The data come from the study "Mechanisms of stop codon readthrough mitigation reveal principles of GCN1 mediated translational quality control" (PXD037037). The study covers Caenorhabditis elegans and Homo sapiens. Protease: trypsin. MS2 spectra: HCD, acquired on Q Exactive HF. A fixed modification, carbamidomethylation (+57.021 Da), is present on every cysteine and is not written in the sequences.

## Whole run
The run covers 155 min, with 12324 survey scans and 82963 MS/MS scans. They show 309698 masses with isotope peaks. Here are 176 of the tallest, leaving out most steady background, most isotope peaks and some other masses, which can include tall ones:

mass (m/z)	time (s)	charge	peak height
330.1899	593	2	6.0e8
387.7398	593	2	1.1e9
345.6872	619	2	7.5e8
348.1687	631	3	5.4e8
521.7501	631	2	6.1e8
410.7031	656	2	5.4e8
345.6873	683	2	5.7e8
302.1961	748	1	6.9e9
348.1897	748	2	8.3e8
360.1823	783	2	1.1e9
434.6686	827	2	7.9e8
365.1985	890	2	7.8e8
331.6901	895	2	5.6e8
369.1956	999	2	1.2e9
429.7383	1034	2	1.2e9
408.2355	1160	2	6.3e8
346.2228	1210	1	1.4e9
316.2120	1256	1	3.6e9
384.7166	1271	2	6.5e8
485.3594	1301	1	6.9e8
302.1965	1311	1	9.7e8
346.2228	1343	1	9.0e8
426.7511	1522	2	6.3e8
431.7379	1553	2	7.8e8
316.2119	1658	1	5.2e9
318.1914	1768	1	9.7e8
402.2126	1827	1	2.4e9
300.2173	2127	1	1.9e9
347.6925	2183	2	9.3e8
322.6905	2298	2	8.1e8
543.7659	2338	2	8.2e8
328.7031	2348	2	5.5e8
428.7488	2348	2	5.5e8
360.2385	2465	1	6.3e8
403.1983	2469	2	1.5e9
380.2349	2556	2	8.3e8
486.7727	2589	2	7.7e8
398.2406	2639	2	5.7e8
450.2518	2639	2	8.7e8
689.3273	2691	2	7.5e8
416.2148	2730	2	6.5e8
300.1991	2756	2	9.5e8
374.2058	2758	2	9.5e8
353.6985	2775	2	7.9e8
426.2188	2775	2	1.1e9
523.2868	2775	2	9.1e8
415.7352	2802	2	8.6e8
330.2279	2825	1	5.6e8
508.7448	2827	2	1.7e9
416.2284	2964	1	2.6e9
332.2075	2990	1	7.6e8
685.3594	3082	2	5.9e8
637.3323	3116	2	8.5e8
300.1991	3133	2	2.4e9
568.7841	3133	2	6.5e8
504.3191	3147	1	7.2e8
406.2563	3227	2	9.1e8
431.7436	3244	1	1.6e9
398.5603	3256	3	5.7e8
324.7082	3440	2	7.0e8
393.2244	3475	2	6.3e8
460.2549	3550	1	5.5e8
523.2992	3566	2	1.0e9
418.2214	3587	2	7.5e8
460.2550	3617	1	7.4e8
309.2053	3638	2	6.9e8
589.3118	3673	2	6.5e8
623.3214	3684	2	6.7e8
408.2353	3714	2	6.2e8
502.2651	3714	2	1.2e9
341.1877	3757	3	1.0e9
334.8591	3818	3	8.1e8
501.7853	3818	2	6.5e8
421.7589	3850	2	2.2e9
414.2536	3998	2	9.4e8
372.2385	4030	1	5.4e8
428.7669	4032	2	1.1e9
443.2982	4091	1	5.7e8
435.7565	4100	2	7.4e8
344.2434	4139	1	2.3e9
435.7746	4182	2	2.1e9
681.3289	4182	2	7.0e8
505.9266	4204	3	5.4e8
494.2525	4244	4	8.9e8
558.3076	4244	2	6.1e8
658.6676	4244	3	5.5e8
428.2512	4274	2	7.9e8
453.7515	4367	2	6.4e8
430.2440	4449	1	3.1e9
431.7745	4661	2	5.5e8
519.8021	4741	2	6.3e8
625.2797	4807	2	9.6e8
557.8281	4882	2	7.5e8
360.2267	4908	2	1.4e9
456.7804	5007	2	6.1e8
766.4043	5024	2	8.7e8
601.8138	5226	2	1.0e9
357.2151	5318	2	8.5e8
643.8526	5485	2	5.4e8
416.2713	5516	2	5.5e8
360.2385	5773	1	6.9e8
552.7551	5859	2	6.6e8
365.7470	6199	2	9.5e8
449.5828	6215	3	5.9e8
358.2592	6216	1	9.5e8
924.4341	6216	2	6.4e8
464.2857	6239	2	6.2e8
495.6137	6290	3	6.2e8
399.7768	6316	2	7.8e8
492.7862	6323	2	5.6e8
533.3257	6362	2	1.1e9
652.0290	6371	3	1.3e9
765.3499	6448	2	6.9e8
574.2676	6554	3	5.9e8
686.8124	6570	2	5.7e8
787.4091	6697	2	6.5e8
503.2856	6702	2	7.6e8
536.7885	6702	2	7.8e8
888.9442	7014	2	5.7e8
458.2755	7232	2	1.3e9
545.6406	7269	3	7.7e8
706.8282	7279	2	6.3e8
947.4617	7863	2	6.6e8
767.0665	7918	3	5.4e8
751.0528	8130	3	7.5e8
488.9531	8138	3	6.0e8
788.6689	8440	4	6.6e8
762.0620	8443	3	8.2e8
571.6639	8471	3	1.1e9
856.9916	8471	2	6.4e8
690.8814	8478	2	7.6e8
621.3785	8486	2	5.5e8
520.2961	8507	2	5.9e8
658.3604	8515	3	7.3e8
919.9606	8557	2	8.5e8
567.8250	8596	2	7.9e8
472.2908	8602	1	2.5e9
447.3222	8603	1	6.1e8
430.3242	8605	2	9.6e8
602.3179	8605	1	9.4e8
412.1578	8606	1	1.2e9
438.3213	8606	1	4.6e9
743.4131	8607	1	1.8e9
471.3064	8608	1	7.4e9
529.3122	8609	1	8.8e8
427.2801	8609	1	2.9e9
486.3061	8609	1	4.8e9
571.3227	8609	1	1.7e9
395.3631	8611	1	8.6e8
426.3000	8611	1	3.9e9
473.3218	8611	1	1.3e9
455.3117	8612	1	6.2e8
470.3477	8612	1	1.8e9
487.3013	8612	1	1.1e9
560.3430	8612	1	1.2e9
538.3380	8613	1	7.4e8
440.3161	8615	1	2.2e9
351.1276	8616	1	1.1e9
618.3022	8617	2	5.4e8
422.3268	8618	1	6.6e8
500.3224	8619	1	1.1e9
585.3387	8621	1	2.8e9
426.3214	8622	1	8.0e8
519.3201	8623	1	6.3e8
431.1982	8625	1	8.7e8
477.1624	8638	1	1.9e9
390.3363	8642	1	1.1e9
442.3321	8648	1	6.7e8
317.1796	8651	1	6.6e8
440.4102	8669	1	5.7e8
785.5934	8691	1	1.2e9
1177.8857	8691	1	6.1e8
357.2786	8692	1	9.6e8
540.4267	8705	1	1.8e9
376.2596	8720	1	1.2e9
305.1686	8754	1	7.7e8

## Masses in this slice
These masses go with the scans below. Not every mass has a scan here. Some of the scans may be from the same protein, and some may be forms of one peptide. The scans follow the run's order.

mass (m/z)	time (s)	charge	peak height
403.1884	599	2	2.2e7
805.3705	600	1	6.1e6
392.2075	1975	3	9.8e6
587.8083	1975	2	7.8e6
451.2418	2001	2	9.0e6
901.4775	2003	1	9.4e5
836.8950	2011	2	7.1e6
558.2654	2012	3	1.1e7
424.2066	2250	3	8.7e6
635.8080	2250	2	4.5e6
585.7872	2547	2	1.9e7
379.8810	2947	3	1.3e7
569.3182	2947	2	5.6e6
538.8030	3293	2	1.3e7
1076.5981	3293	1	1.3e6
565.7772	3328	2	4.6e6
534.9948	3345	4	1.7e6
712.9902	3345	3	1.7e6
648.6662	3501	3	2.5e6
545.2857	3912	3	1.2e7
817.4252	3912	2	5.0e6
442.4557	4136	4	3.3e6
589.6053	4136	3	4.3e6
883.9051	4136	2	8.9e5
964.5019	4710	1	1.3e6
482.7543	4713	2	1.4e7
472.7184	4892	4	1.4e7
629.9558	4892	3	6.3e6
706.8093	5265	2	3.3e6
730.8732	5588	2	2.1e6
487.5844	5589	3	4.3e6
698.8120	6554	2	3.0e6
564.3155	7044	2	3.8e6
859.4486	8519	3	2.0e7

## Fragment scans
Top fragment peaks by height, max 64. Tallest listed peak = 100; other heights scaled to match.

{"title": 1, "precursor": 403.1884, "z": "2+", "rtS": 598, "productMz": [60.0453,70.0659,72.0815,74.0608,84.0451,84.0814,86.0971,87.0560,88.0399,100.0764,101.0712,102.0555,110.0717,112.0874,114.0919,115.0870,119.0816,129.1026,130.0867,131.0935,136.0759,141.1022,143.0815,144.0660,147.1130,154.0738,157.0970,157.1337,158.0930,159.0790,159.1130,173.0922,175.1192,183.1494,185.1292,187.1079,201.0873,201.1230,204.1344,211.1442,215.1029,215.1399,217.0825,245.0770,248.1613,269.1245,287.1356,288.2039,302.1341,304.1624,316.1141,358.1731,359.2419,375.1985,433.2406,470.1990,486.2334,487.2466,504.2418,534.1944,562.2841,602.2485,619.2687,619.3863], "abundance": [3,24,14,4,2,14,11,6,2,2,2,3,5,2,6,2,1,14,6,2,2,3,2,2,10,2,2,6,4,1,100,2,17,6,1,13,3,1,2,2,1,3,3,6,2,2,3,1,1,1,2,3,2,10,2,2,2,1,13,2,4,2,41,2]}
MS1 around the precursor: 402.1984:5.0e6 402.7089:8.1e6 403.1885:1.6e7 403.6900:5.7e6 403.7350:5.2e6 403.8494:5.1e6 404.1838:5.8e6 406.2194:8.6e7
Identified fragments:
m/z 175.12: y_1
m/z 304.16: y_2
m/z 375.20: y_3
m/z 504.24: y_4
m/z 619.27: y_5
m/z 187.11: b_2
m/z 302.13: b_3
m/z 158.09: y_1-NH3
m/z 287.14: y_2-NH3
m/z 358.17: y_3-NH3
m/z 486.23: y_4-H2O
m/z 602.25: y_5-NH3
m/z 60.05: a_1
m/z 159.11: a_2
m/z 173.09: int(EA-CO)
m/z 201.09: int(EA)
m/z 215.10: int(VD)
m/z 217.08: int(DE-CO)
m/z 245.08: int(DE)
m/z 316.11: int(DEA)
m/z 72.08: immonium V
m/z 84.05: immonium E-H2O
m/z 88.04: immonium D
m/z 102.06: immonium E
m/z 112.09: immonium R-NH3
Candidates:
#1 SVDEAER, 0.99

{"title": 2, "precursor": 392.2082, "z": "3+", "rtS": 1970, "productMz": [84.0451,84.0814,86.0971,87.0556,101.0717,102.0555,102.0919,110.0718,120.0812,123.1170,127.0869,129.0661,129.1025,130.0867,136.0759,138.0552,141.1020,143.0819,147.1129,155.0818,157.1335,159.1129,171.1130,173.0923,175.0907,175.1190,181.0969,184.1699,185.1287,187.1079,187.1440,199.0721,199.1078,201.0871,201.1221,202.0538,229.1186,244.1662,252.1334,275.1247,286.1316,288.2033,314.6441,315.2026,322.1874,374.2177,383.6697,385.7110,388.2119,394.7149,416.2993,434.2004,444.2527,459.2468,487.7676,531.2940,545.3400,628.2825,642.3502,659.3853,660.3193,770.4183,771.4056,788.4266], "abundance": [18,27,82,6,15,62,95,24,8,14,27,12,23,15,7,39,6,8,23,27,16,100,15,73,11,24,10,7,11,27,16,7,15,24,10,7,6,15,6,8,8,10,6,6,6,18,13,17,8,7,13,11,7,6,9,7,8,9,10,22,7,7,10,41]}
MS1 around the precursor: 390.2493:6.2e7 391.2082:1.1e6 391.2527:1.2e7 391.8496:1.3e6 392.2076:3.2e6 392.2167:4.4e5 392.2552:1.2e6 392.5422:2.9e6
Identified fragments:
m/z 147.11: y_1
m/z 416.30: y_3
m/z 545.34: y_4
m/z 659.39: y_5
m/z 788.43: y_6
m/z 394.71: y_6 2+
m/z 444.25: y_7 2+
m/z 487.77: y_8 2+
m/z 201.09: b_2
m/z 129.10: y_1-H2O
m/z 130.09: y_1-NH3
m/z 642.35: y_5-NH3
m/z 770.42: y_6-H2O
m/z 771.41: y_6-NH3
m/z 385.71: y_6-H2O 2+
m/z 173.09: a_2
m/z 84.05: immonium E-H2O
m/z 84.08: immonium K-NH3
m/z 86.10: immonium L/I
m/z 87.06: immonium N
m/z 102.06: immonium E
Candidates:
#1 AESVENELRK, 0.99

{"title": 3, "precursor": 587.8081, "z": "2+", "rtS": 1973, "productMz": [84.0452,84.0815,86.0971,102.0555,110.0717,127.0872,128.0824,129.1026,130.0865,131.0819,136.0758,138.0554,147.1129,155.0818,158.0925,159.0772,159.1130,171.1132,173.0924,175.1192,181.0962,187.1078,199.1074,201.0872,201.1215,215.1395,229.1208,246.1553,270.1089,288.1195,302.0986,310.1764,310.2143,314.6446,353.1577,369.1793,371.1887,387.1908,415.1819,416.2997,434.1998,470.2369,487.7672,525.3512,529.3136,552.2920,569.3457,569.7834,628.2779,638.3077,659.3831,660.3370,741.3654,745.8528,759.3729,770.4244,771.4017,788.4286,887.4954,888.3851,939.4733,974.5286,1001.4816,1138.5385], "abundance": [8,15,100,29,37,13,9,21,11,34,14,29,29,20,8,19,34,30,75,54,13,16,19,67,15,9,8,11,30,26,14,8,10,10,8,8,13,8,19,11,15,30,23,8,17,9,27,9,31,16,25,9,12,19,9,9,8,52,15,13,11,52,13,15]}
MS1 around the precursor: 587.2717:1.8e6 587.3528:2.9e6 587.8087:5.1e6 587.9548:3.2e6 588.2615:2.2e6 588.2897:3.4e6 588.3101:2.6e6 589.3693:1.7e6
The same neutral mass as scan 2, in a different charge state and at about the same time. Shared peaks include that scan's b_2, y_1, y_3, y_5, y_6 and y_8 2+.
Identified fragments:
m/z 147.11: y_1
m/z 416.30: y_3
m/z 659.38: y_5
m/z 788.43: y_6
m/z 887.50: y_7
m/z 974.53: y_8
m/z 487.77: y_8 2+
m/z 552.29: y_9 2+
m/z 201.09: b_2
m/z 288.12: b_3
m/z 387.19: b_4
m/z 129.10: y_1-H2O
m/z 130.09: y_1-NH3
m/z 771.40: y_6-NH3
m/z 270.11: b_3-H2O
m/z 369.18: b_4-H2O
m/z 173.09: a_2
m/z 159.11: int(SV-CO)
m/z 187.11: int(SV)
m/z 229.12: int(VE)
m/z 84.05: immonium E-H2O
m/z 84.08: immonium K-NH3
m/z 86.10: immonium L/I
m/z 102.06: immonium E
Candidates:
#1 AESVENELRK, 0.99

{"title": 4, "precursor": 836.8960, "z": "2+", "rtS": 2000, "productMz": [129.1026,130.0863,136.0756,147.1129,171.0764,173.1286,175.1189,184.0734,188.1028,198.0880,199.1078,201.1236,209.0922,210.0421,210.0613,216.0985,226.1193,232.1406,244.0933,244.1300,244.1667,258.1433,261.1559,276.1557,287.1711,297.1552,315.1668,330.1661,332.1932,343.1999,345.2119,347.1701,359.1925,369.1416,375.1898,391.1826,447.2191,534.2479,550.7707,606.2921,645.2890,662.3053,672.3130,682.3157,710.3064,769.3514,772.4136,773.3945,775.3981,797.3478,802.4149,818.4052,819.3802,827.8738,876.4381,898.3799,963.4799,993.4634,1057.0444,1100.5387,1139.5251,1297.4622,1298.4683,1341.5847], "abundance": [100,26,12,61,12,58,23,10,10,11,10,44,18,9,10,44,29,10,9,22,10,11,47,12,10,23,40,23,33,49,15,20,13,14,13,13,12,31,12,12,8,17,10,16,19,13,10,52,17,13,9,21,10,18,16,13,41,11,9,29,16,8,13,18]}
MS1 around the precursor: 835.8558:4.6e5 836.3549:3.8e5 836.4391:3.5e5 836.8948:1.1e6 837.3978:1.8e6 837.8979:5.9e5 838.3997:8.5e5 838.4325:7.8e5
Identified fragments:
m/z 147.11: y_1
m/z 261.16: y_2
m/z 332.19: y_3
m/z 447.22: y_4
m/z 534.25: y_5
m/z 662.31: y_6
m/z 775.40: y_7
m/z 876.44: y_8
m/z 963.48: y_9
m/z 1100.54: y_10
m/z 550.77: y_10 2+
m/z 672.31: y_12 2+
m/z 201.12: b_2
m/z 330.17: b_3
m/z 710.31: b_6
m/z 797.35: b_7
m/z 898.38: b_8
m/z 1139.53: b_10
m/z 1341.58: b_12
m/z 129.10: y_1-H2O
m/z 130.09: y_1-NH3
m/z 244.13: y_2-NH3
m/z 315.17: y_3-NH3
m/z 645.29: y_6-NH3
m/z 606.29: y_11-NH3 2+
m/z 993.46: b_9-H2O
m/z 173.13: a_2
m/z 682.32: a_6
m/z 769.35: a_7
m/z 827.87: precursor-H2O 2+
m/z 188.10: int(QS-CO)
m/z 198.09: int(QS-H2O)
m/z 216.10: int(QS)
m/z 244.09: int(DQ)
m/z 343.20: int(TLQ)
Candidates:
#1 SLEDQHSTLQSDANK, 0.99

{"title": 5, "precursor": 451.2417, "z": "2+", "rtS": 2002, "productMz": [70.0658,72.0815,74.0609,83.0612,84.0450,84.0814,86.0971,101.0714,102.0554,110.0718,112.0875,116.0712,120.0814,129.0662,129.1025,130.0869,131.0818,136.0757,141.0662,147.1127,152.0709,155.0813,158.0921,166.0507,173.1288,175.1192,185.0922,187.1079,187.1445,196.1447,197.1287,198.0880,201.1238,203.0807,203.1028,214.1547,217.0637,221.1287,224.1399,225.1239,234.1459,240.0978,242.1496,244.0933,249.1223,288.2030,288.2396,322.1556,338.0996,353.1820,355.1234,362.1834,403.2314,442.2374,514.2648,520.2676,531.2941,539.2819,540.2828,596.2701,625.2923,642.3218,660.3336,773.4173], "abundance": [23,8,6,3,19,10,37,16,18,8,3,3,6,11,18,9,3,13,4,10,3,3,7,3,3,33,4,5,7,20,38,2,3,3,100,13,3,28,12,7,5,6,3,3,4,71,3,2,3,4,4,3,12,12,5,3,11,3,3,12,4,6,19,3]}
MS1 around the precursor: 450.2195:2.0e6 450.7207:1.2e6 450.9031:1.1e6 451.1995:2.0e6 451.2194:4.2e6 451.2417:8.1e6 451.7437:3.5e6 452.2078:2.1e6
Identified fragments:
m/z 175.12: y_1
m/z 288.20: y_2
m/z 403.23: y_3
m/z 531.29: y_4
m/z 660.33: y_5
m/z 773.42: y_6
m/z 242.15: b_2
m/z 158.09: y_1-NH3
m/z 514.26: y_4-NH3
m/z 642.32: y_5-H2O
m/z 322.16: y_5-NH3 2+
m/z 224.14: b_2-H2O
m/z 225.12: b_2-NH3
m/z 353.18: b_3-H2O
m/z 596.27: b_5-H2O
m/z 101.07: a_1
m/z 214.15: a_2
m/z 442.24: precursor-H2O 2+
m/z 84.05: immonium E-H2O
m/z 86.10: immonium L/I
m/z 102.06: immonium E
m/z 112.09: immonium R-NH3
Candidates:
#1 QLEQDIR, 0.95

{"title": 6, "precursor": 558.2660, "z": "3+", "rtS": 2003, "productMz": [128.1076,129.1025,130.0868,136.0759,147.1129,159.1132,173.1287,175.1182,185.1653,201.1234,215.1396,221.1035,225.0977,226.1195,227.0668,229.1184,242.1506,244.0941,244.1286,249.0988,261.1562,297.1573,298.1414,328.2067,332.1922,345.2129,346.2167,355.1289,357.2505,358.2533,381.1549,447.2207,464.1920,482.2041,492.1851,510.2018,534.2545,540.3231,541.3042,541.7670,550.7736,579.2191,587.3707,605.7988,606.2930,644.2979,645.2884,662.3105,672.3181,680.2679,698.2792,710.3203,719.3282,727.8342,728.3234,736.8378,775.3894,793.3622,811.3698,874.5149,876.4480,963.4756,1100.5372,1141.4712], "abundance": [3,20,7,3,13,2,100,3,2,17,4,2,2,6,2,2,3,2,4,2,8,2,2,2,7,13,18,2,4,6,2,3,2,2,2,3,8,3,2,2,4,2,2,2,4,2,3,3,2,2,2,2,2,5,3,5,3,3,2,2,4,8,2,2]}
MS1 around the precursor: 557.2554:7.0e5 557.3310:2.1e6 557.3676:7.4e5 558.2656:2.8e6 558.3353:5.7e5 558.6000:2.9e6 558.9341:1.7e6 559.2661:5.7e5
Same neutral mass as scan 4, at another charge and at about the same time. Recurring here: scan 4's y_5, y_6, y_7, y_8, y_9, y_10, y_10 2+ and y_12 2+.
Identified fragments:
m/z 147.11: y_1
m/z 261.16: y_2
m/z 332.19: y_3
m/z 447.22: y_4
m/z 534.25: y_5
m/z 662.31: y_6
m/z 775.39: y_7
m/z 876.45: y_8
m/z 963.48: y_9
m/z 1100.54: y_10
m/z 550.77: y_10 2+
m/z 672.32: y_12 2+
m/z 736.84: y_13 2+
m/z 793.36: y_14 2+
m/z 201.12: b_2
m/z 710.32: b_6
m/z 129.10: y_1-H2O
m/z 130.09: y_1-NH3
m/z 244.13: y_2-NH3
m/z 644.30: y_6-H2O
m/z 645.29: y_6-NH3
m/z 541.77: y_10-H2O 2+
m/z 605.80: y_11-H2O 2+
m/z 606.29: y_11-NH3 2+
m/z 727.83: y_13-H2O 2+
m/z 728.32: y_13-NH3 2+
m/z 173.13: a_2
m/z 215.14: int(TL)
m/z 225.10: int(HS)
m/z 242.15: int(LQ)
m/z 244.09: int(DQ)
m/z 381.15: int(DQH)
Candidates:
#1 SLEDQHSTLQSDANK, 0.99

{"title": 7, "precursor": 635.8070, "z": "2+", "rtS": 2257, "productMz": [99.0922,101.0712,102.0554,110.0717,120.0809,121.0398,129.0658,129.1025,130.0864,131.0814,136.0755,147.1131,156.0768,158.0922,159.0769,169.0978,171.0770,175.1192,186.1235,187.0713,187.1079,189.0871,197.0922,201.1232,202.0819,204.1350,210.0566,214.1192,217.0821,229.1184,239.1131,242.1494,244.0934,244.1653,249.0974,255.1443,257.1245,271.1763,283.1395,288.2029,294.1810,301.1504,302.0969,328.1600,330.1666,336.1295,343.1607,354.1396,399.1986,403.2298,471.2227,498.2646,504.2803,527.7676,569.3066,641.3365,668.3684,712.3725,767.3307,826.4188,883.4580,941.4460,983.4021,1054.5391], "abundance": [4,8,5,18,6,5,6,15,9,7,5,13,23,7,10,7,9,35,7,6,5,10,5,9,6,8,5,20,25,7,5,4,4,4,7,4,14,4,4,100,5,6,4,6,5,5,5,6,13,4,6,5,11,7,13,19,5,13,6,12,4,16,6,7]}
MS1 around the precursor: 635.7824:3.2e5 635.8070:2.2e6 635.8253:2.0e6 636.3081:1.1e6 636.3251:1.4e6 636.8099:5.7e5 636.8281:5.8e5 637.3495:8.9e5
Identified fragments:
m/z 175.12: y_1
m/z 288.20: y_2
m/z 403.23: y_3
m/z 504.28: y_4
m/z 641.34: y_5
m/z 712.37: y_6
m/z 826.42: y_7
m/z 941.45: y_8
m/z 471.22: y_8 2+
m/z 1054.54: y_9
m/z 527.77: y_9 2+
m/z 217.08: b_2
m/z 330.17: b_3
m/z 767.33: b_7
m/z 983.40: b_9
m/z 158.09: y_1-NH3
m/z 271.18: y_2-NH3
m/z 189.09: a_2
m/z 201.12: int(DL-CO)
m/z 229.12: int(DL)
m/z 239.11: int(HT)
m/z 336.13: int(HTD-H2O)
m/z 343.16: int(LDN)
m/z 354.14: int(HTD)
m/z 110.07: immonium H
Candidates:
#1 TDLDNAHTDIR, 0.99

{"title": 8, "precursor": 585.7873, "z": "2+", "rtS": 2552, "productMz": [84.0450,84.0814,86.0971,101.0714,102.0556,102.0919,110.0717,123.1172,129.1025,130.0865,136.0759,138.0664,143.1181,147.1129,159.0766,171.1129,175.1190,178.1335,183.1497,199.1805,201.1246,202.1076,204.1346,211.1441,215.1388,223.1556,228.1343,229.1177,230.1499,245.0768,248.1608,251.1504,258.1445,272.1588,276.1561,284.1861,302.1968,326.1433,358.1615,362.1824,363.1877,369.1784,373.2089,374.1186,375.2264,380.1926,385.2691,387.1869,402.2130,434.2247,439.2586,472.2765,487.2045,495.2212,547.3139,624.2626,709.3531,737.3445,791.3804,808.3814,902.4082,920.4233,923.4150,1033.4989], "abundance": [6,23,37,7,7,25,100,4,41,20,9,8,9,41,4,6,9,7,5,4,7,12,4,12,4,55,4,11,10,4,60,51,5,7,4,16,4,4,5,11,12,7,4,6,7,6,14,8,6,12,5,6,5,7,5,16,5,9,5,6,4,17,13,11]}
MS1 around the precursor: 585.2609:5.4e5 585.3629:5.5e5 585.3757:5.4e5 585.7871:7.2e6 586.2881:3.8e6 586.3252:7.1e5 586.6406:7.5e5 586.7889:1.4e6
Identified fragments:
m/z 147.11: y_1
m/z 248.16: y_2
m/z 363.19: y_3
m/z 434.22: y_4
m/z 547.31: y_5
m/z 791.38: y_7
m/z 920.42: y_8
m/z 1033.50: y_9
m/z 251.15: b_2
m/z 380.19: b_3
m/z 495.22: b_4
m/z 624.26: b_5
m/z 737.34: b_6
m/z 369.18: b_6 2+
m/z 808.38: b_7
m/z 923.42: b_8
m/z 129.10: y_1-H2O
m/z 130.09: y_1-NH3
m/z 230.15: y_2-H2O
m/z 387.19: y_7-H2O 2+
m/z 902.41: y_8-H2O
m/z 362.18: b_3-H2O
m/z 223.16: a_2
m/z 709.35: a_6
m/z 245.08: int(ED)
m/z 358.16: int(LED)
m/z 374.12: int(EDE)
m/z 487.20: int(LEDE)
m/z 84.05: immonium E-H2O
m/z 84.08: immonium K-NH3
m/z 86.10: immonium L/I
m/z 102.06: immonium E
m/z 110.07: immonium H
Candidates:
#1 HLEDELADTK, 0.99

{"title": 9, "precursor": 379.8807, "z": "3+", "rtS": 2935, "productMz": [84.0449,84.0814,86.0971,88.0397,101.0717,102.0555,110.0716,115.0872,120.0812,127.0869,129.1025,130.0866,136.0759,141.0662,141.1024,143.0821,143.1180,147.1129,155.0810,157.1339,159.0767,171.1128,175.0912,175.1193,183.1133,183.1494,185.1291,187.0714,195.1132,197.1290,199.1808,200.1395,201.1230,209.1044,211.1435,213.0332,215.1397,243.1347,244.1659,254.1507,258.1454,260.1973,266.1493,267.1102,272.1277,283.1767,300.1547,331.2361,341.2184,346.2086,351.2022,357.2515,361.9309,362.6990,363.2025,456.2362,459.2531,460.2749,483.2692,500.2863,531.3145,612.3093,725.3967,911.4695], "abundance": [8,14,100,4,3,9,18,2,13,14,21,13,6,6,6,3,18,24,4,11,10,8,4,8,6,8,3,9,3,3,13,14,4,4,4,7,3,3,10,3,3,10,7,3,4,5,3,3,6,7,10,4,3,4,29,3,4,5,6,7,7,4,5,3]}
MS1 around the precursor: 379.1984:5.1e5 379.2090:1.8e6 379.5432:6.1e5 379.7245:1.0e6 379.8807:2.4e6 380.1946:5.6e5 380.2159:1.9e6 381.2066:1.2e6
Identified fragments:
m/z 147.11: y_1
m/z 346.21: y_3
m/z 483.27: y_4
m/z 612.31: y_5
m/z 725.40: y_6
m/z 363.20: y_6 2+
m/z 911.47: y_8
m/z 456.24: y_8 2+
m/z 129.10: y_1-H2O
m/z 130.09: y_1-NH3
m/z 258.15: y_2-NH3
m/z 199.18: a_2
m/z 143.12: int(LG-CO)
m/z 159.08: int(GE-CO)
m/z 171.11: int(LG)
m/z 187.07: int(GE)
m/z 209.10: int(HA)
m/z 215.14: int(EL-CO)
m/z 243.13: int(EL)
m/z 267.11: int(EH)
m/z 300.15: int(LGE)
m/z 84.04: immonium E-H2O
m/z 84.08: immonium K-NH3
m/z 86.10: immonium L/I
m/z 101.07: immonium Q
m/z 102.06: immonium E
m/z 110.07: immonium H
Candidates:
#1 ILGELEHAQK, 0.99

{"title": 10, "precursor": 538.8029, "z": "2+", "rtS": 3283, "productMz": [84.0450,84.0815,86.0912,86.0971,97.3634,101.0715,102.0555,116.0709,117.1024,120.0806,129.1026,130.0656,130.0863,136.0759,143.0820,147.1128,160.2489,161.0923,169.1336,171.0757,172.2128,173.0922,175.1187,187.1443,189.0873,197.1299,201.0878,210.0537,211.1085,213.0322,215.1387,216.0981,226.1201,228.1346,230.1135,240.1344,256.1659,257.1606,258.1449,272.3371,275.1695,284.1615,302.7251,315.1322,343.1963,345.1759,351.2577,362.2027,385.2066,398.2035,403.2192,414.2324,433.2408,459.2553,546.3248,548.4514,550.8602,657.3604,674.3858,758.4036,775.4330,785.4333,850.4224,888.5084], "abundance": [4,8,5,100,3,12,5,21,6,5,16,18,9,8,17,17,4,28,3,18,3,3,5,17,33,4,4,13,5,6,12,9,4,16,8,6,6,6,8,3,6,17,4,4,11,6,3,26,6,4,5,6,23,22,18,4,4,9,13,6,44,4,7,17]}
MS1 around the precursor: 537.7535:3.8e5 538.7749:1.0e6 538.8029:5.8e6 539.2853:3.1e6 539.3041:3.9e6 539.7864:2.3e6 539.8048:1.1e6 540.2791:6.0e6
Identified fragments:
m/z 147.11: y_1
m/z 275.17: y_2
m/z 362.20: y_3
m/z 433.24: y_4
m/z 546.32: y_5
m/z 674.39: y_6
m/z 775.43: y_7
m/z 888.51: y_8
m/z 189.09: b_2
m/z 403.22: b_4
m/z 129.10: y_1-H2O
m/z 130.09: y_1-NH3
m/z 257.16: y_2-H2O
m/z 258.14: y_2-NH3
m/z 345.18: y_3-NH3
m/z 657.36: y_6-NH3
m/z 758.40: y_7-NH3
m/z 171.08: b_2-H2O
m/z 284.16: b_3-H2O
m/z 385.21: b_4-H2O
m/z 161.09: a_2
m/z 187.14: int(TI-CO)
m/z 197.13: int(TI-H2O)
m/z 215.14: int(TI)
m/z 216.10: int(SQ)
m/z 230.11: int(TQ)
m/z 343.20: int(ITQ)
m/z 414.23: int(TQLA)
m/z 84.05: immonium Q-NH3
m/z 84.08: immonium K-NH3
m/z 86.10: immonium L/I
m/z 101.07: immonium Q
Candidates:
#1 STITQLASQK, 0.99

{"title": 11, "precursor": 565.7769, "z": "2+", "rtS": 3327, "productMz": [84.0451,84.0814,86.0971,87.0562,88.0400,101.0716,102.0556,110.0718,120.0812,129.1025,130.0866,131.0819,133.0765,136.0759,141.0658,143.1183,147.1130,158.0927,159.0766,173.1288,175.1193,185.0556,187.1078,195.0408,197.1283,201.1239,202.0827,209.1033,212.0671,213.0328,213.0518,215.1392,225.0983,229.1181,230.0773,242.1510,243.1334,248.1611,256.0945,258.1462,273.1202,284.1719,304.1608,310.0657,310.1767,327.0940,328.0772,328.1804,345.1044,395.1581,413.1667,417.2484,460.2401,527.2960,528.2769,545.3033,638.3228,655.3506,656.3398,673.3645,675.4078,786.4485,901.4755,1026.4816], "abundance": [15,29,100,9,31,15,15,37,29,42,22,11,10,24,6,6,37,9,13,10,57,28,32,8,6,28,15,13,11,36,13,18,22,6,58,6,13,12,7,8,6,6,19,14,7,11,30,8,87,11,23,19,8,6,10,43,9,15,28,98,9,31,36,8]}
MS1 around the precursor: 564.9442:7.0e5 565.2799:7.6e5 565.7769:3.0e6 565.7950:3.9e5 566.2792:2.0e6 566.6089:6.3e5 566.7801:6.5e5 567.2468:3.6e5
Identified fragments:
m/z 175.12: y_1
m/z 304.16: y_2
m/z 417.25: y_3
m/z 545.30: y_4
m/z 673.36: y_5
m/z 786.45: y_6
m/z 901.48: y_7
m/z 230.08: b_2
m/z 345.10: b_3
m/z 158.09: y_1-NH3
m/z 527.30: y_4-H2O
m/z 528.28: y_4-NH3
m/z 655.35: y_5-H2O
m/z 656.34: y_5-NH3
m/z 328.18: y_5-H2O 2+
m/z 212.07: b_2-H2O
m/z 213.05: b_2-NH3
m/z 327.09: b_3-H2O
m/z 328.08: b_3-NH3
m/z 88.04: a_1
m/z 202.08: a_2
m/z 201.12: int(DI-CO)
m/z 215.14: int(LE-CO)
m/z 229.12: int(DI)
m/z 242.15: int(IQ)
m/z 243.13: int(LE)
m/z 84.05: immonium E-H2O
m/z 86.10: immonium L/I
m/z 87.06: immonium N
m/z 101.07: immonium Q
m/z 102.06: immonium E
Candidates:
#1 DNDIQQLER, 0.99

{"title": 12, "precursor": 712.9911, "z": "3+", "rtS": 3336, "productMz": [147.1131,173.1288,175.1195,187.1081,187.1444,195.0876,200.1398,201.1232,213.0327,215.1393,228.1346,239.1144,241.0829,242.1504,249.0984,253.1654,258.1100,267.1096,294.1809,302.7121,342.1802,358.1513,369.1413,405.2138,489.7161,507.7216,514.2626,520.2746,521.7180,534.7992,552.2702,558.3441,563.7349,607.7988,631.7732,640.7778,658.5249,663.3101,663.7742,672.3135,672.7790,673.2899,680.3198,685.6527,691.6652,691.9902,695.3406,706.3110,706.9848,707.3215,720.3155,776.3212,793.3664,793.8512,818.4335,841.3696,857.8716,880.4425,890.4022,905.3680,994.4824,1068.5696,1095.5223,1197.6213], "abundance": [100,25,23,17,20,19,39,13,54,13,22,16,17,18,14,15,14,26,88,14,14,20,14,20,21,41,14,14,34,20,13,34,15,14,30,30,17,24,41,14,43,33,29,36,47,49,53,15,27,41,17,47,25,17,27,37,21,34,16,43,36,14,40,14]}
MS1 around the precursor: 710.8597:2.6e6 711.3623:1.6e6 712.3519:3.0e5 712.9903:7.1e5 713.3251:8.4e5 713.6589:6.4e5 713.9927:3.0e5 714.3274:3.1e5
Identified fragments:
m/z 147.11: y_1
m/z 294.18: y_2
m/z 552.27: y_4
m/z 680.32: y_5
m/z 880.44: y_7
m/z 994.48: y_8
m/z 1095.52: y_9
m/z 514.26: b_4
m/z 776.32: b_6
m/z 905.37: b_7
m/z 521.72: b_8 2+
m/z 672.78: b_11 2+
m/z 857.87: b_14 2+
m/z 405.21: y_3-H2O
m/z 607.80: y_10-H2O 2+
m/z 672.31: y_11-H2O 2+
m/z 253.17: b_2-NH3
m/z 841.37: b_7-CH4SO
m/z 663.77: b_11-H2O 2+
m/z 720.32: b_12-H2O 2+
m/z 706.98: precursor-H2O 3+
m/z 707.32: precursor-NH3 3+
m/z 173.13: int(SI-CO)
m/z 201.12: int(SI)
m/z 239.11: int(HT)
m/z 242.15: int(IQ)
m/z 249.10: int(EH-H2O)
m/z 258.11: int(QE)
m/z 267.11: int(EH)
Candidates:
#1 LRDEM(ox)DEHTNSIQEEFK, 0.99

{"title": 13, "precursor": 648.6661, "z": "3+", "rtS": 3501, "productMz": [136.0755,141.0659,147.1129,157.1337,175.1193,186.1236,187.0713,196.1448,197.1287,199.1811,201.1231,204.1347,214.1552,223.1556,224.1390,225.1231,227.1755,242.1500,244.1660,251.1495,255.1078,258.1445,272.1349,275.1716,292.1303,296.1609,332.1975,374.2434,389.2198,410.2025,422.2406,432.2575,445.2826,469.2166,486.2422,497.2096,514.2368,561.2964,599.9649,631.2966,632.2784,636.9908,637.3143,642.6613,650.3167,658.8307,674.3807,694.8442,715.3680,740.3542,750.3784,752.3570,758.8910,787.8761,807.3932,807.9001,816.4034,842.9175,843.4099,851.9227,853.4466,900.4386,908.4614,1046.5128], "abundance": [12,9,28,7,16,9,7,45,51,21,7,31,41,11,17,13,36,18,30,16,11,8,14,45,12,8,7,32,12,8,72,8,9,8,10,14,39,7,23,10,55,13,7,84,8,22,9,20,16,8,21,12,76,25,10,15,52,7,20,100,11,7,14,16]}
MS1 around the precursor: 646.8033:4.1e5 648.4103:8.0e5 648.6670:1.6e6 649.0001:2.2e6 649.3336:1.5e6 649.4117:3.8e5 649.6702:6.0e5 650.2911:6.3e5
Identified fragments:
m/z 147.11: y_1
m/z 432.26: y_3
m/z 561.30: y_4
m/z 674.38: y_5
m/z 1046.51: y_8
m/z 658.83: y_10 2+
m/z 715.37: y_11 2+
m/z 758.89: y_12 2+
m/z 816.40: y_13 2+
m/z 851.92: y_14 2+
m/z 908.46: y_15 2+
m/z 242.15: b_2
m/z 258.14: y_2-H2O
m/z 900.44: y_7-NH3
m/z 650.32: y_10-NH3 2+
m/z 750.38: y_12-NH3 2+
m/z 807.39: y_13-H2O 2+
m/z 842.92: y_14-H2O 2+
m/z 843.41: y_14-NH3 2+
m/z 224.14: b_2-H2O
m/z 225.12: b_2-NH3
m/z 296.16: b_3-NH3
m/z 410.20: b_4-H2O
m/z 214.16: a_2
m/z 642.66: precursor-H2O 3+
m/z 187.07: int(AD)
m/z 201.12: int(SL)
m/z 514.24: int(NREN)
m/z 807.90: y_13-H2O 2+ M+1
Candidates:
#1 QLADSLNRENELEREK, 0.99

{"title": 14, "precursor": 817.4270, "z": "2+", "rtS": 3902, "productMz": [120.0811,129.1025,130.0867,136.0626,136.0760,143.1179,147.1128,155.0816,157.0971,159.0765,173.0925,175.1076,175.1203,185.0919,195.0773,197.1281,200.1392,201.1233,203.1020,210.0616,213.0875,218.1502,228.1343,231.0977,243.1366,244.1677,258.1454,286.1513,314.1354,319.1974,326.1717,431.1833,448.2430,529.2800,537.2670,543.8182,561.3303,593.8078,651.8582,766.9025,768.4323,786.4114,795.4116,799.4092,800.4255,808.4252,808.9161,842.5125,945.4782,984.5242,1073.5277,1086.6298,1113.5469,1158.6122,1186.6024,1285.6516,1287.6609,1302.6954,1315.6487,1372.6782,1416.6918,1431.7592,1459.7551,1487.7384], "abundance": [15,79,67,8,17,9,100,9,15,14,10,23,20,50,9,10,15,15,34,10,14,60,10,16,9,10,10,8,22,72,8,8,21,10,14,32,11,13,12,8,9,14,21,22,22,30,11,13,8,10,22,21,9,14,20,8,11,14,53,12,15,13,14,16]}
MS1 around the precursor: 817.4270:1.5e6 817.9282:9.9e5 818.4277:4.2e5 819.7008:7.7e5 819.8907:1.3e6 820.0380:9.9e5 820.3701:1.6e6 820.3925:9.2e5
Identified fragments:
m/z 147.11: y_1
m/z 218.15: y_2
m/z 319.20: y_3
m/z 448.24: y_4
m/z 561.33: y_5
m/z 1086.63: y_9
m/z 543.82: y_9 2+
m/z 1302.70: y_11
m/z 651.86: y_11 2+
m/z 1431.76: y_12
m/z 766.90: y_13 2+
m/z 203.10: b_2
m/z 945.48: b_8
m/z 1073.53: b_9
m/z 537.27: b_9 2+
m/z 1186.60: b_10
m/z 593.81: b_10 2+
m/z 1315.65: b_11
m/z 1416.69: b_12
m/z 1487.74: b_13
m/z 129.10: y_1-H2O
m/z 130.09: y_1-NH3
m/z 200.14: y_2-H2O
m/z 201.12: y_2-NH3
m/z 800.43: y_7-NH3
m/z 185.09: b_2-H2O
m/z 314.14: b_3-H2O
m/z 799.41: b_7-H2O
m/z 175.11: a_2
m/z 1158.61: a_10
m/z 1287.66: a_11
m/z 808.43: precursor-H2O 2+
m/z 808.92: precursor-NH3 2+
m/z 155.08: int(TA-H2O)
m/z 173.09: int(TA)
m/z 213.09: int(TE-H2O)
m/z 231.10: int(TE)
m/z 243.14: int(LE)
Candidates:
#1 TTETDLRQQLETAK, 0.99

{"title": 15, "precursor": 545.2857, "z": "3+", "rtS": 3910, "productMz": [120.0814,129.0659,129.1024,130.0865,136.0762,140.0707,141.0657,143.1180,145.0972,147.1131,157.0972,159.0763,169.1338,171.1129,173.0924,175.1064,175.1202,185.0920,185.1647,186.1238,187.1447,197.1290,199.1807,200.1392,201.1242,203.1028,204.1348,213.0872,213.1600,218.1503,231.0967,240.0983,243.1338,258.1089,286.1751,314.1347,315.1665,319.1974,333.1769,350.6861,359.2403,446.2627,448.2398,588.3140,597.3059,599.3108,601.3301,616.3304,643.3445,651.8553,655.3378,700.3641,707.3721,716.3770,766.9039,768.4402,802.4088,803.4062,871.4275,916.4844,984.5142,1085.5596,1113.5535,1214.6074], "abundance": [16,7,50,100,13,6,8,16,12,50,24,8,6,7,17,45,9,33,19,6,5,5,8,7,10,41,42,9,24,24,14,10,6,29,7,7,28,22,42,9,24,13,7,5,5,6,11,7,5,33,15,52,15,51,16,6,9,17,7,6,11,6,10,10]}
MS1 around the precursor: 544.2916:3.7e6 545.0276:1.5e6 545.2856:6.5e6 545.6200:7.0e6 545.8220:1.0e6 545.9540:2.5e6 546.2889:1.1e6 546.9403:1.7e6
Same neutral mass as scan 14, in a different charge state and at about the same time. Recurring here: that scan's b_2, y_1, y_2, y_3, y_4, y_11 2+ and y_13 2+.
Identified fragments:
m/z 147.11: y_1
m/z 218.15: y_2
m/z 319.20: y_3
m/z 448.24: y_4
m/z 601.33: y_10 2+
m/z 651.86: y_11 2+
m/z 716.38: y_12 2+
m/z 766.90: y_13 2+
m/z 203.10: b_2
m/z 129.10: y_1-H2O
m/z 130.09: y_1-NH3
m/z 200.14: y_2-H2O
m/z 201.12: y_2-NH3
m/z 643.34: y_11-NH3 2+
m/z 707.37: y_12-H2O 2+
m/z 185.09: b_2-H2O
m/z 314.13: b_3-H2O
m/z 175.11: a_2
m/z 145.10: int(TA-CO)
m/z 173.09: int(TA)
m/z 213.09: int(TE-H2O)
m/z 231.10: int(TE)
m/z 243.13: int(LE)
Candidates:
#1 TTETDLRQQLETAK, 0.99

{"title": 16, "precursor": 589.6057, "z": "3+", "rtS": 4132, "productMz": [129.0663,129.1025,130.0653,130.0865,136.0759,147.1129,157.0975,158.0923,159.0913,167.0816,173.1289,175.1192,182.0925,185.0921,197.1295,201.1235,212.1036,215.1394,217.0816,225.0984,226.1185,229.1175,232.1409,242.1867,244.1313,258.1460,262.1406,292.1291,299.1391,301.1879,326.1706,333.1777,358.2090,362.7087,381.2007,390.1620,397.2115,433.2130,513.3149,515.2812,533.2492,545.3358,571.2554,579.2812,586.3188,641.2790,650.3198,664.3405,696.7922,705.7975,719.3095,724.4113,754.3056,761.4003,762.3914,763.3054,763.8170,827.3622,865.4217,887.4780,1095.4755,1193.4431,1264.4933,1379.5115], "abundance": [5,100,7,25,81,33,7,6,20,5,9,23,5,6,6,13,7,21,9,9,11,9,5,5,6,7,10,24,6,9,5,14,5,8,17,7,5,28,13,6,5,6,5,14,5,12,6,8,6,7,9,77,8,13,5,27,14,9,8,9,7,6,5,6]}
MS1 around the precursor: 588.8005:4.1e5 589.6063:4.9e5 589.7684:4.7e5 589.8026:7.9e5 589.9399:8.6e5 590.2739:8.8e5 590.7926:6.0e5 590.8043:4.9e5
Identified fragments:
m/z 147.11: y_1
m/z 262.14: y_2
m/z 333.18: y_3
m/z 865.42: y_7
m/z 433.21: y_7 2+
m/z 1095.48: y_9
m/z 641.28: y_10 2+
m/z 705.80: y_11 2+
m/z 827.36: y_13 2+
m/z 242.19: b_2
m/z 129.10: y_1-H2O
m/z 130.09: y_1-NH3
m/z 244.13: y_2-H2O
m/z 696.79: y_11-H2O 2+
m/z 754.31: y_12-H2O 2+
m/z 533.25: int(DFRN)
m/z 159.09: immonium W
Candidates:
#1 IKDEWDDFRNDADK, 0.99

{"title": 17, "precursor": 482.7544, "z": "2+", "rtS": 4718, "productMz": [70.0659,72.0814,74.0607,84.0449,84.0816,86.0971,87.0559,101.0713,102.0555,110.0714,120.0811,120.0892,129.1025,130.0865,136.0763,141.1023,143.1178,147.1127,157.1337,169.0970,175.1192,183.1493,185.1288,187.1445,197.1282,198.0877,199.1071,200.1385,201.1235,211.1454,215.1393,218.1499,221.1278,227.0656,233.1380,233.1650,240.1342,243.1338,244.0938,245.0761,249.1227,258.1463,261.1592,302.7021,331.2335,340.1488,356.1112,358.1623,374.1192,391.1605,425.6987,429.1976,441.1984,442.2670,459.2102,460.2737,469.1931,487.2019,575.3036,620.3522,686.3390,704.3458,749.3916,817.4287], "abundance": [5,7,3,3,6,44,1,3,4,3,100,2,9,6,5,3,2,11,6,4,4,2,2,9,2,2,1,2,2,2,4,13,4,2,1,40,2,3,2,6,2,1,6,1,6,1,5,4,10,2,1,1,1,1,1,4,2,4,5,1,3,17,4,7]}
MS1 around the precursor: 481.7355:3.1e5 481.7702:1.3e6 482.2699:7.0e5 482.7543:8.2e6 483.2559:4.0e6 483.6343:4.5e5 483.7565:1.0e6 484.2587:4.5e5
Identified fragments:
m/z 147.11: y_1
m/z 218.15: y_2
m/z 331.23: y_3
m/z 460.27: y_4
m/z 575.30: y_5
m/z 704.35: y_6
m/z 817.43: y_7
m/z 261.16: b_2
m/z 129.10: y_1-H2O
m/z 130.09: y_1-NH3
m/z 200.14: y_2-H2O
m/z 201.12: y_2-NH3
m/z 442.27: y_4-H2O
m/z 686.34: y_6-H2O
m/z 233.17: a_2
m/z 157.13: int(LA-CO)
m/z 185.13: int(LA)
m/z 215.14: int(LE-CO)
m/z 227.07: int(ED-H2O)
m/z 243.13: int(LE)
m/z 245.08: int(ED)
m/z 340.15: int(LED-H2O)
m/z 356.11: int(EDE-H2O)
m/z 358.16: int(LED)
m/z 374.12: int(EDE)
m/z 429.20: int(DELA)
m/z 487.20: int(LEDE)
m/z 84.04: immonium E-H2O
m/z 84.08: immonium K-NH3
m/z 86.10: immonium L/I
m/z 102.06: immonium E
m/z 120.08: immonium F
Candidates:
#1 FLEDELAK, 0.99

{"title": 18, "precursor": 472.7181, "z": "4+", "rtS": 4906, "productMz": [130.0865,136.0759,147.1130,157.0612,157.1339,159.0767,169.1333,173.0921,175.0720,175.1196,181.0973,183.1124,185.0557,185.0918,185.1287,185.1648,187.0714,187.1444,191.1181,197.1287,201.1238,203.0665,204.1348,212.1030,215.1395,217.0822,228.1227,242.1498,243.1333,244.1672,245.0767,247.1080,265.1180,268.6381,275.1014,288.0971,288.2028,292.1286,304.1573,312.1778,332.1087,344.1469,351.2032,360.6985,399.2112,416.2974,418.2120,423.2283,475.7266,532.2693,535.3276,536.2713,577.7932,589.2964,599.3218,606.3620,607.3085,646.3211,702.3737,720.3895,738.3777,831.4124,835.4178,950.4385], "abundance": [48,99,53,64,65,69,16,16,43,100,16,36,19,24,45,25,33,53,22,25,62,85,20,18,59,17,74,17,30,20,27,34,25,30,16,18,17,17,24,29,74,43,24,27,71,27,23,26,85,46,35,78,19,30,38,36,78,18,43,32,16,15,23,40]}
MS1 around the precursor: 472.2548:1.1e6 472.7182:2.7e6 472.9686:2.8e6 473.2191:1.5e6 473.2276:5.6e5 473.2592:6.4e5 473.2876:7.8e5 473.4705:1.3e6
Identified fragments:
m/z 175.12: y_1
m/z 312.18: y_2
m/z 399.21: y_3
m/z 536.27: y_4
m/z 268.64: y_4 2+
m/z 607.31: y_5
m/z 304.16: y_5 2+
m/z 720.39: y_6
m/z 360.70: y_6 2+
m/z 835.42: y_7
m/z 418.21: y_7 2+
m/z 950.44: y_8
m/z 475.73: y_8 2+
m/z 532.27: y_9 2+
m/z 203.07: b_2
m/z 332.11: b_3
m/z 589.30: y_5-H2O
m/z 702.37: y_6-H2O
m/z 185.06: b_2-H2O
m/z 175.07: a_2
m/z 157.13: int(LA-CO)
m/z 185.13: int(LA)
m/z 187.14: int(TI-CO)
m/z 197.13: int(TI-H2O)
m/z 215.14: int(TI)
m/z 217.08: int(DE-CO)
m/z 245.08: int(DE)
m/z 292.13: int(YQ)
m/z 344.15: int(IDD)
m/z 136.08: immonium Y
Candidates:
#1 SDEYQTTIDDLAHSHR, 0.99

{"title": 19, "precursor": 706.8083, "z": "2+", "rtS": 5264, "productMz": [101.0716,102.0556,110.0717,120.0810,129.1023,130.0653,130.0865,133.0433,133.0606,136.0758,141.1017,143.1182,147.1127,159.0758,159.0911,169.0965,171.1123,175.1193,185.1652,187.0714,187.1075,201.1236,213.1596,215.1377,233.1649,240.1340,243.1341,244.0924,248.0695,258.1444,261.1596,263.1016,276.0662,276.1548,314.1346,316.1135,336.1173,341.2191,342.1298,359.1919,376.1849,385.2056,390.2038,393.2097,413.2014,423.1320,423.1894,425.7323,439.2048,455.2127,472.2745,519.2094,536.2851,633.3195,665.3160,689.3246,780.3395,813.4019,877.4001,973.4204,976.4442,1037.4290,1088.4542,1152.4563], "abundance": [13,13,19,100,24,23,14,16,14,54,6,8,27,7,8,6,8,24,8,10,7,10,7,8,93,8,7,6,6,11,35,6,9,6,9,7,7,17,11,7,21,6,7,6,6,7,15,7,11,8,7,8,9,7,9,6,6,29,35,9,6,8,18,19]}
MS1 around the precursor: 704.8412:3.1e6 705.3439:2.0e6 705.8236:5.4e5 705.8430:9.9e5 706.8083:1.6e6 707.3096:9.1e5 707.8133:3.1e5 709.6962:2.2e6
Identified fragments:
m/z 147.11: y_1
m/z 276.15: y_2
m/z 423.19: y_3
m/z 665.32: y_5
m/z 780.34: y_6
m/z 877.40: y_7
m/z 439.20: y_7 2+
m/z 1037.43: y_8
m/z 519.21: y_8 2+
m/z 1152.46: y_9
m/z 261.16: b_2
m/z 376.18: b_3
m/z 129.10: y_1-H2O
m/z 130.09: y_1-NH3
m/z 258.14: y_2-H2O
m/z 359.19: y_3-CH4SO
m/z 472.27: y_4-CH4SO
m/z 813.40: y_7-CH4SO
m/z 1088.45: y_9-CH4SO
m/z 233.16: a_2
m/z 215.14: int(EL-CO)
m/z 243.13: int(EL)
m/z 248.07: int(DC-CO)
m/z 263.10: int(FD)
m/z 276.07: int(DC)
m/z 342.13: int(PDE)
m/z 423.13: int(FDC)
m/z 455.21: int(PDEL)
m/z 102.06: immonium E
m/z 120.08: immonium F
m/z 133.04: immonium C(cam)
Candidates:
#1 LFDCPDELM(ox)EK, 0.80
#2 FLDCPDELM(ox)EK, 0.15

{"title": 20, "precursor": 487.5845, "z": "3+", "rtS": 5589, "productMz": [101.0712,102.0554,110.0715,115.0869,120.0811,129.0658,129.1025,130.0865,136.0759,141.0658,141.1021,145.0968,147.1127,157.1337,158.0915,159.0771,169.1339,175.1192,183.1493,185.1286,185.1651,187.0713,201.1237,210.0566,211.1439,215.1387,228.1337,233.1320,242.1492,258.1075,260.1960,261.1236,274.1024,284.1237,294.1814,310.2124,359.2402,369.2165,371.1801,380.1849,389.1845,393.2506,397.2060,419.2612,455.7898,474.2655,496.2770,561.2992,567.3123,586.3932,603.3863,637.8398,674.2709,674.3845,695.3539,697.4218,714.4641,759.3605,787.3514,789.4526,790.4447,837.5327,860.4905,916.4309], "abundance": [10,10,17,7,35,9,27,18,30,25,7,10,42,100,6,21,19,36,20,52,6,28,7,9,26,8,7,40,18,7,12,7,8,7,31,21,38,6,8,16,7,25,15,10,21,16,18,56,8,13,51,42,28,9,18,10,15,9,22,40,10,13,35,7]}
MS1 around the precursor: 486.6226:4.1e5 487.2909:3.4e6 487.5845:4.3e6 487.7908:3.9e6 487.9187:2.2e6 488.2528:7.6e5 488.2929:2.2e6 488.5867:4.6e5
Identified fragments:
m/z 175.12: y_1
m/z 359.24: y_3
m/z 474.27: y_4
m/z 561.30: y_5
m/z 674.38: y_6
m/z 637.84: y_11 2+
m/z 695.35: y_12 2+
m/z 187.07: b_2
m/z 274.10: b_3
m/z 674.27: b_6
m/z 787.35: b_7
m/z 158.09: y_1-NH3
m/z 159.08: a_2
m/z 759.36: a_7
m/z 102.06: immonium E
Candidates:
#1 ADSERDILSDALR, 0.99

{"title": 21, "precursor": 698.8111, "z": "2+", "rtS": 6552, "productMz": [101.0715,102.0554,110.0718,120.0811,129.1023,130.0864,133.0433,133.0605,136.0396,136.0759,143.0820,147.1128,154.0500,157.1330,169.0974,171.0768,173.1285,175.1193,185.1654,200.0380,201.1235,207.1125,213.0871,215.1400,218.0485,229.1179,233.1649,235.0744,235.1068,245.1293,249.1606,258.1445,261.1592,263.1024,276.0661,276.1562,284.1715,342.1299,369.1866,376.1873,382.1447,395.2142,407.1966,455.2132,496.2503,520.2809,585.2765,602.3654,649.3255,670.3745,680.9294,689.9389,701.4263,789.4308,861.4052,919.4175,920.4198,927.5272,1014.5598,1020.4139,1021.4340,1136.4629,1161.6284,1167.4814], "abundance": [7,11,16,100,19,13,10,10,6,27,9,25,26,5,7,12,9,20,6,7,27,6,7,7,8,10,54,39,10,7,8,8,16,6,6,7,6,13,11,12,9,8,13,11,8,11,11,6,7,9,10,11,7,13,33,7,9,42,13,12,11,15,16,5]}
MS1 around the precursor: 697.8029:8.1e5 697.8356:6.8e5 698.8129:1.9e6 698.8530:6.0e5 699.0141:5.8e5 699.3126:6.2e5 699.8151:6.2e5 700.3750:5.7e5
Identified fragments:
m/z 147.11: y_1
m/z 276.16: y_2
m/z 407.20: y_3
m/z 520.28: y_4
m/z 649.33: y_5
m/z 861.41: y_7
m/z 1021.43: y_8
m/z 1136.46: y_9
m/z 261.16: b_2
m/z 376.19: b_3
m/z 129.10: y_1-H2O
m/z 130.09: y_1-NH3
m/z 258.14: y_2-H2O
m/z 233.16: a_2
m/z 342.13: int(PDE)
m/z 455.21: int(PDEL)
m/z 102.06: immonium E
m/z 120.08: immonium F
m/z 133.04: immonium C(cam)
Candidates:
#1 LFDCPDELMEK, 0.60
#2 FLDCPDELMEK, 0.35

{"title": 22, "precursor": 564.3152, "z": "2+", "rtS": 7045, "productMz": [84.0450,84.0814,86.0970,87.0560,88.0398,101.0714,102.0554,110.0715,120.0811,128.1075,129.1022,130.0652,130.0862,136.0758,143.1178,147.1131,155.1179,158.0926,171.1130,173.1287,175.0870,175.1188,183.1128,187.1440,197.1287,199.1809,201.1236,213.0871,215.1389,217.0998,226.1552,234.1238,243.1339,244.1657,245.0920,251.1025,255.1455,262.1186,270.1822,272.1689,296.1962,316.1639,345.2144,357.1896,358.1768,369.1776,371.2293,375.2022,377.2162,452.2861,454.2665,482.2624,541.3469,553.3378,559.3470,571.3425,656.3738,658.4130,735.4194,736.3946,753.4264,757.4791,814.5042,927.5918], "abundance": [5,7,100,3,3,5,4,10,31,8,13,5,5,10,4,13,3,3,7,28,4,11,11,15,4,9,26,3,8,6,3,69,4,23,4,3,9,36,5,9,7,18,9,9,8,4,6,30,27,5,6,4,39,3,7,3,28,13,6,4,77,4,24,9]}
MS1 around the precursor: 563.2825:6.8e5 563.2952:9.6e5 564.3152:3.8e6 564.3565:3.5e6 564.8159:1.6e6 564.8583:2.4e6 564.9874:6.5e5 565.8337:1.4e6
Identified fragments:
m/z 175.12: y_1
m/z 272.17: y_2
m/z 541.35: y_5
m/z 656.37: y_6
m/z 753.43: y_7
m/z 377.22: y_7 2+
m/z 262.12: b_2
m/z 375.20: b_3
m/z 158.09: y_1-NH3
m/z 255.15: y_2-NH3
m/z 736.39: y_7-NH3
m/z 245.09: b_2-NH3
m/z 357.19: b_3-H2O
m/z 358.18: b_3-NH3
m/z 87.06: a_1
m/z 234.12: a_2
m/z 213.09: int(PN(deam))
m/z 270.18: int(GVL)
m/z 369.18: int(PN(deam)GV)
m/z 482.26: int(PN(deam)GVL)
m/z 86.10: immonium L/I
m/z 120.08: immonium F
Candidates:
#1 NFLPN(deam)GVLPR, 0.99

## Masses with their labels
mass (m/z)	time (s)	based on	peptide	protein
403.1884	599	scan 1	SVDEAER	lfi-1
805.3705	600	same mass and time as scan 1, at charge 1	SVDEAER	lfi-1
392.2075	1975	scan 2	AESVENELRK	lfi-1
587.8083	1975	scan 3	AESVENELRK	lfi-1
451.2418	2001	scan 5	QLEQDIR	lfi-1
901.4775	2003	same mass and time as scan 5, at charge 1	QLEQDIR	lfi-1
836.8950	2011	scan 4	SLEDQHSTLQSDANK	lfi-1
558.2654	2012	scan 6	SLEDQHSTLQSDANK	lfi-1
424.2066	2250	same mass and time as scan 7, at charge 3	TDLDNAHTDIR	lfi-1
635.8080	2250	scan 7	TDLDNAHTDIR	lfi-1
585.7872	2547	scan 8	HLEDELADTK	lfi-1
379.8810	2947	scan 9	ILGELEHAQK	lfi-1
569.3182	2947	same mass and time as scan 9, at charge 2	ILGELEHAQK	lfi-1
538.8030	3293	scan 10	STITQLASQK	ndua-2
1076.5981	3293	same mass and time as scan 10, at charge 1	STITQLASQK	ndua-2
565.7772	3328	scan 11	DNDIQQLER	lfi-1
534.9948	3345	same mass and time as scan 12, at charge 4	LRDEM(ox)DEHTNSIQEEFK	lfi-1
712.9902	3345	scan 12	LRDEM(ox)DEHTNSIQEEFK	lfi-1
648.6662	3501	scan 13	QLADSLNRENELEREK	lfi-1
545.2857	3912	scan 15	TTETDLRQQLETAK	lfi-1
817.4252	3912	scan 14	TTETDLRQQLETAK	lfi-1
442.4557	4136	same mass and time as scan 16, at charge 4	IKDEWDDFRNDADK	lfi-1
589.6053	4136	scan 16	IKDEWDDFRNDADK	lfi-1
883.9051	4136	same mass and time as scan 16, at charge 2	IKDEWDDFRNDADK	lfi-1
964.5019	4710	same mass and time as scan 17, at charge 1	FLEDELAK	lfi-1
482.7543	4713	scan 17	FLEDELAK	lfi-1
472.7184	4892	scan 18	SDEYQTTIDDLAHSHR	lfi-1
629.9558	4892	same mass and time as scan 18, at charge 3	SDEYQTTIDDLAHSHR	lfi-1
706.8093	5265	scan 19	LFDCPDELM(ox)EK (uncertain)	dhs-19, if the peptide is right
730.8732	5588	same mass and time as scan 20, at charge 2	ADSERDILSDALR	lfi-1
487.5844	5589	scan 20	ADSERDILSDALR	lfi-1
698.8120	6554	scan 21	LFDCPDELMEK (uncertain)	dhs-19, if the peptide is right
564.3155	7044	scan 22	NFLPN(deam)GVLPR	dhs-19
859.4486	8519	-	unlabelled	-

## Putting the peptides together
- Scans 1, 2, 3, 4, 5, 6, 7, 8, 9, 11, 12, 13, 14, 15, 16, 17, 18 and 20: 15 peptides of Rootletin-like coiled-coil domain-containing protein (lfi-1, H2L0I4). These scans cover residues 609-617, 660-666, 691-698, 714-730, 813-822, 1022-1028, 1254-1269, 1286-1299, 1359-1368, 1387-1401, 1529-1544, 1588-1600, 1852-1862, 1941-1950 and 2044-2057 of its 2392 residues.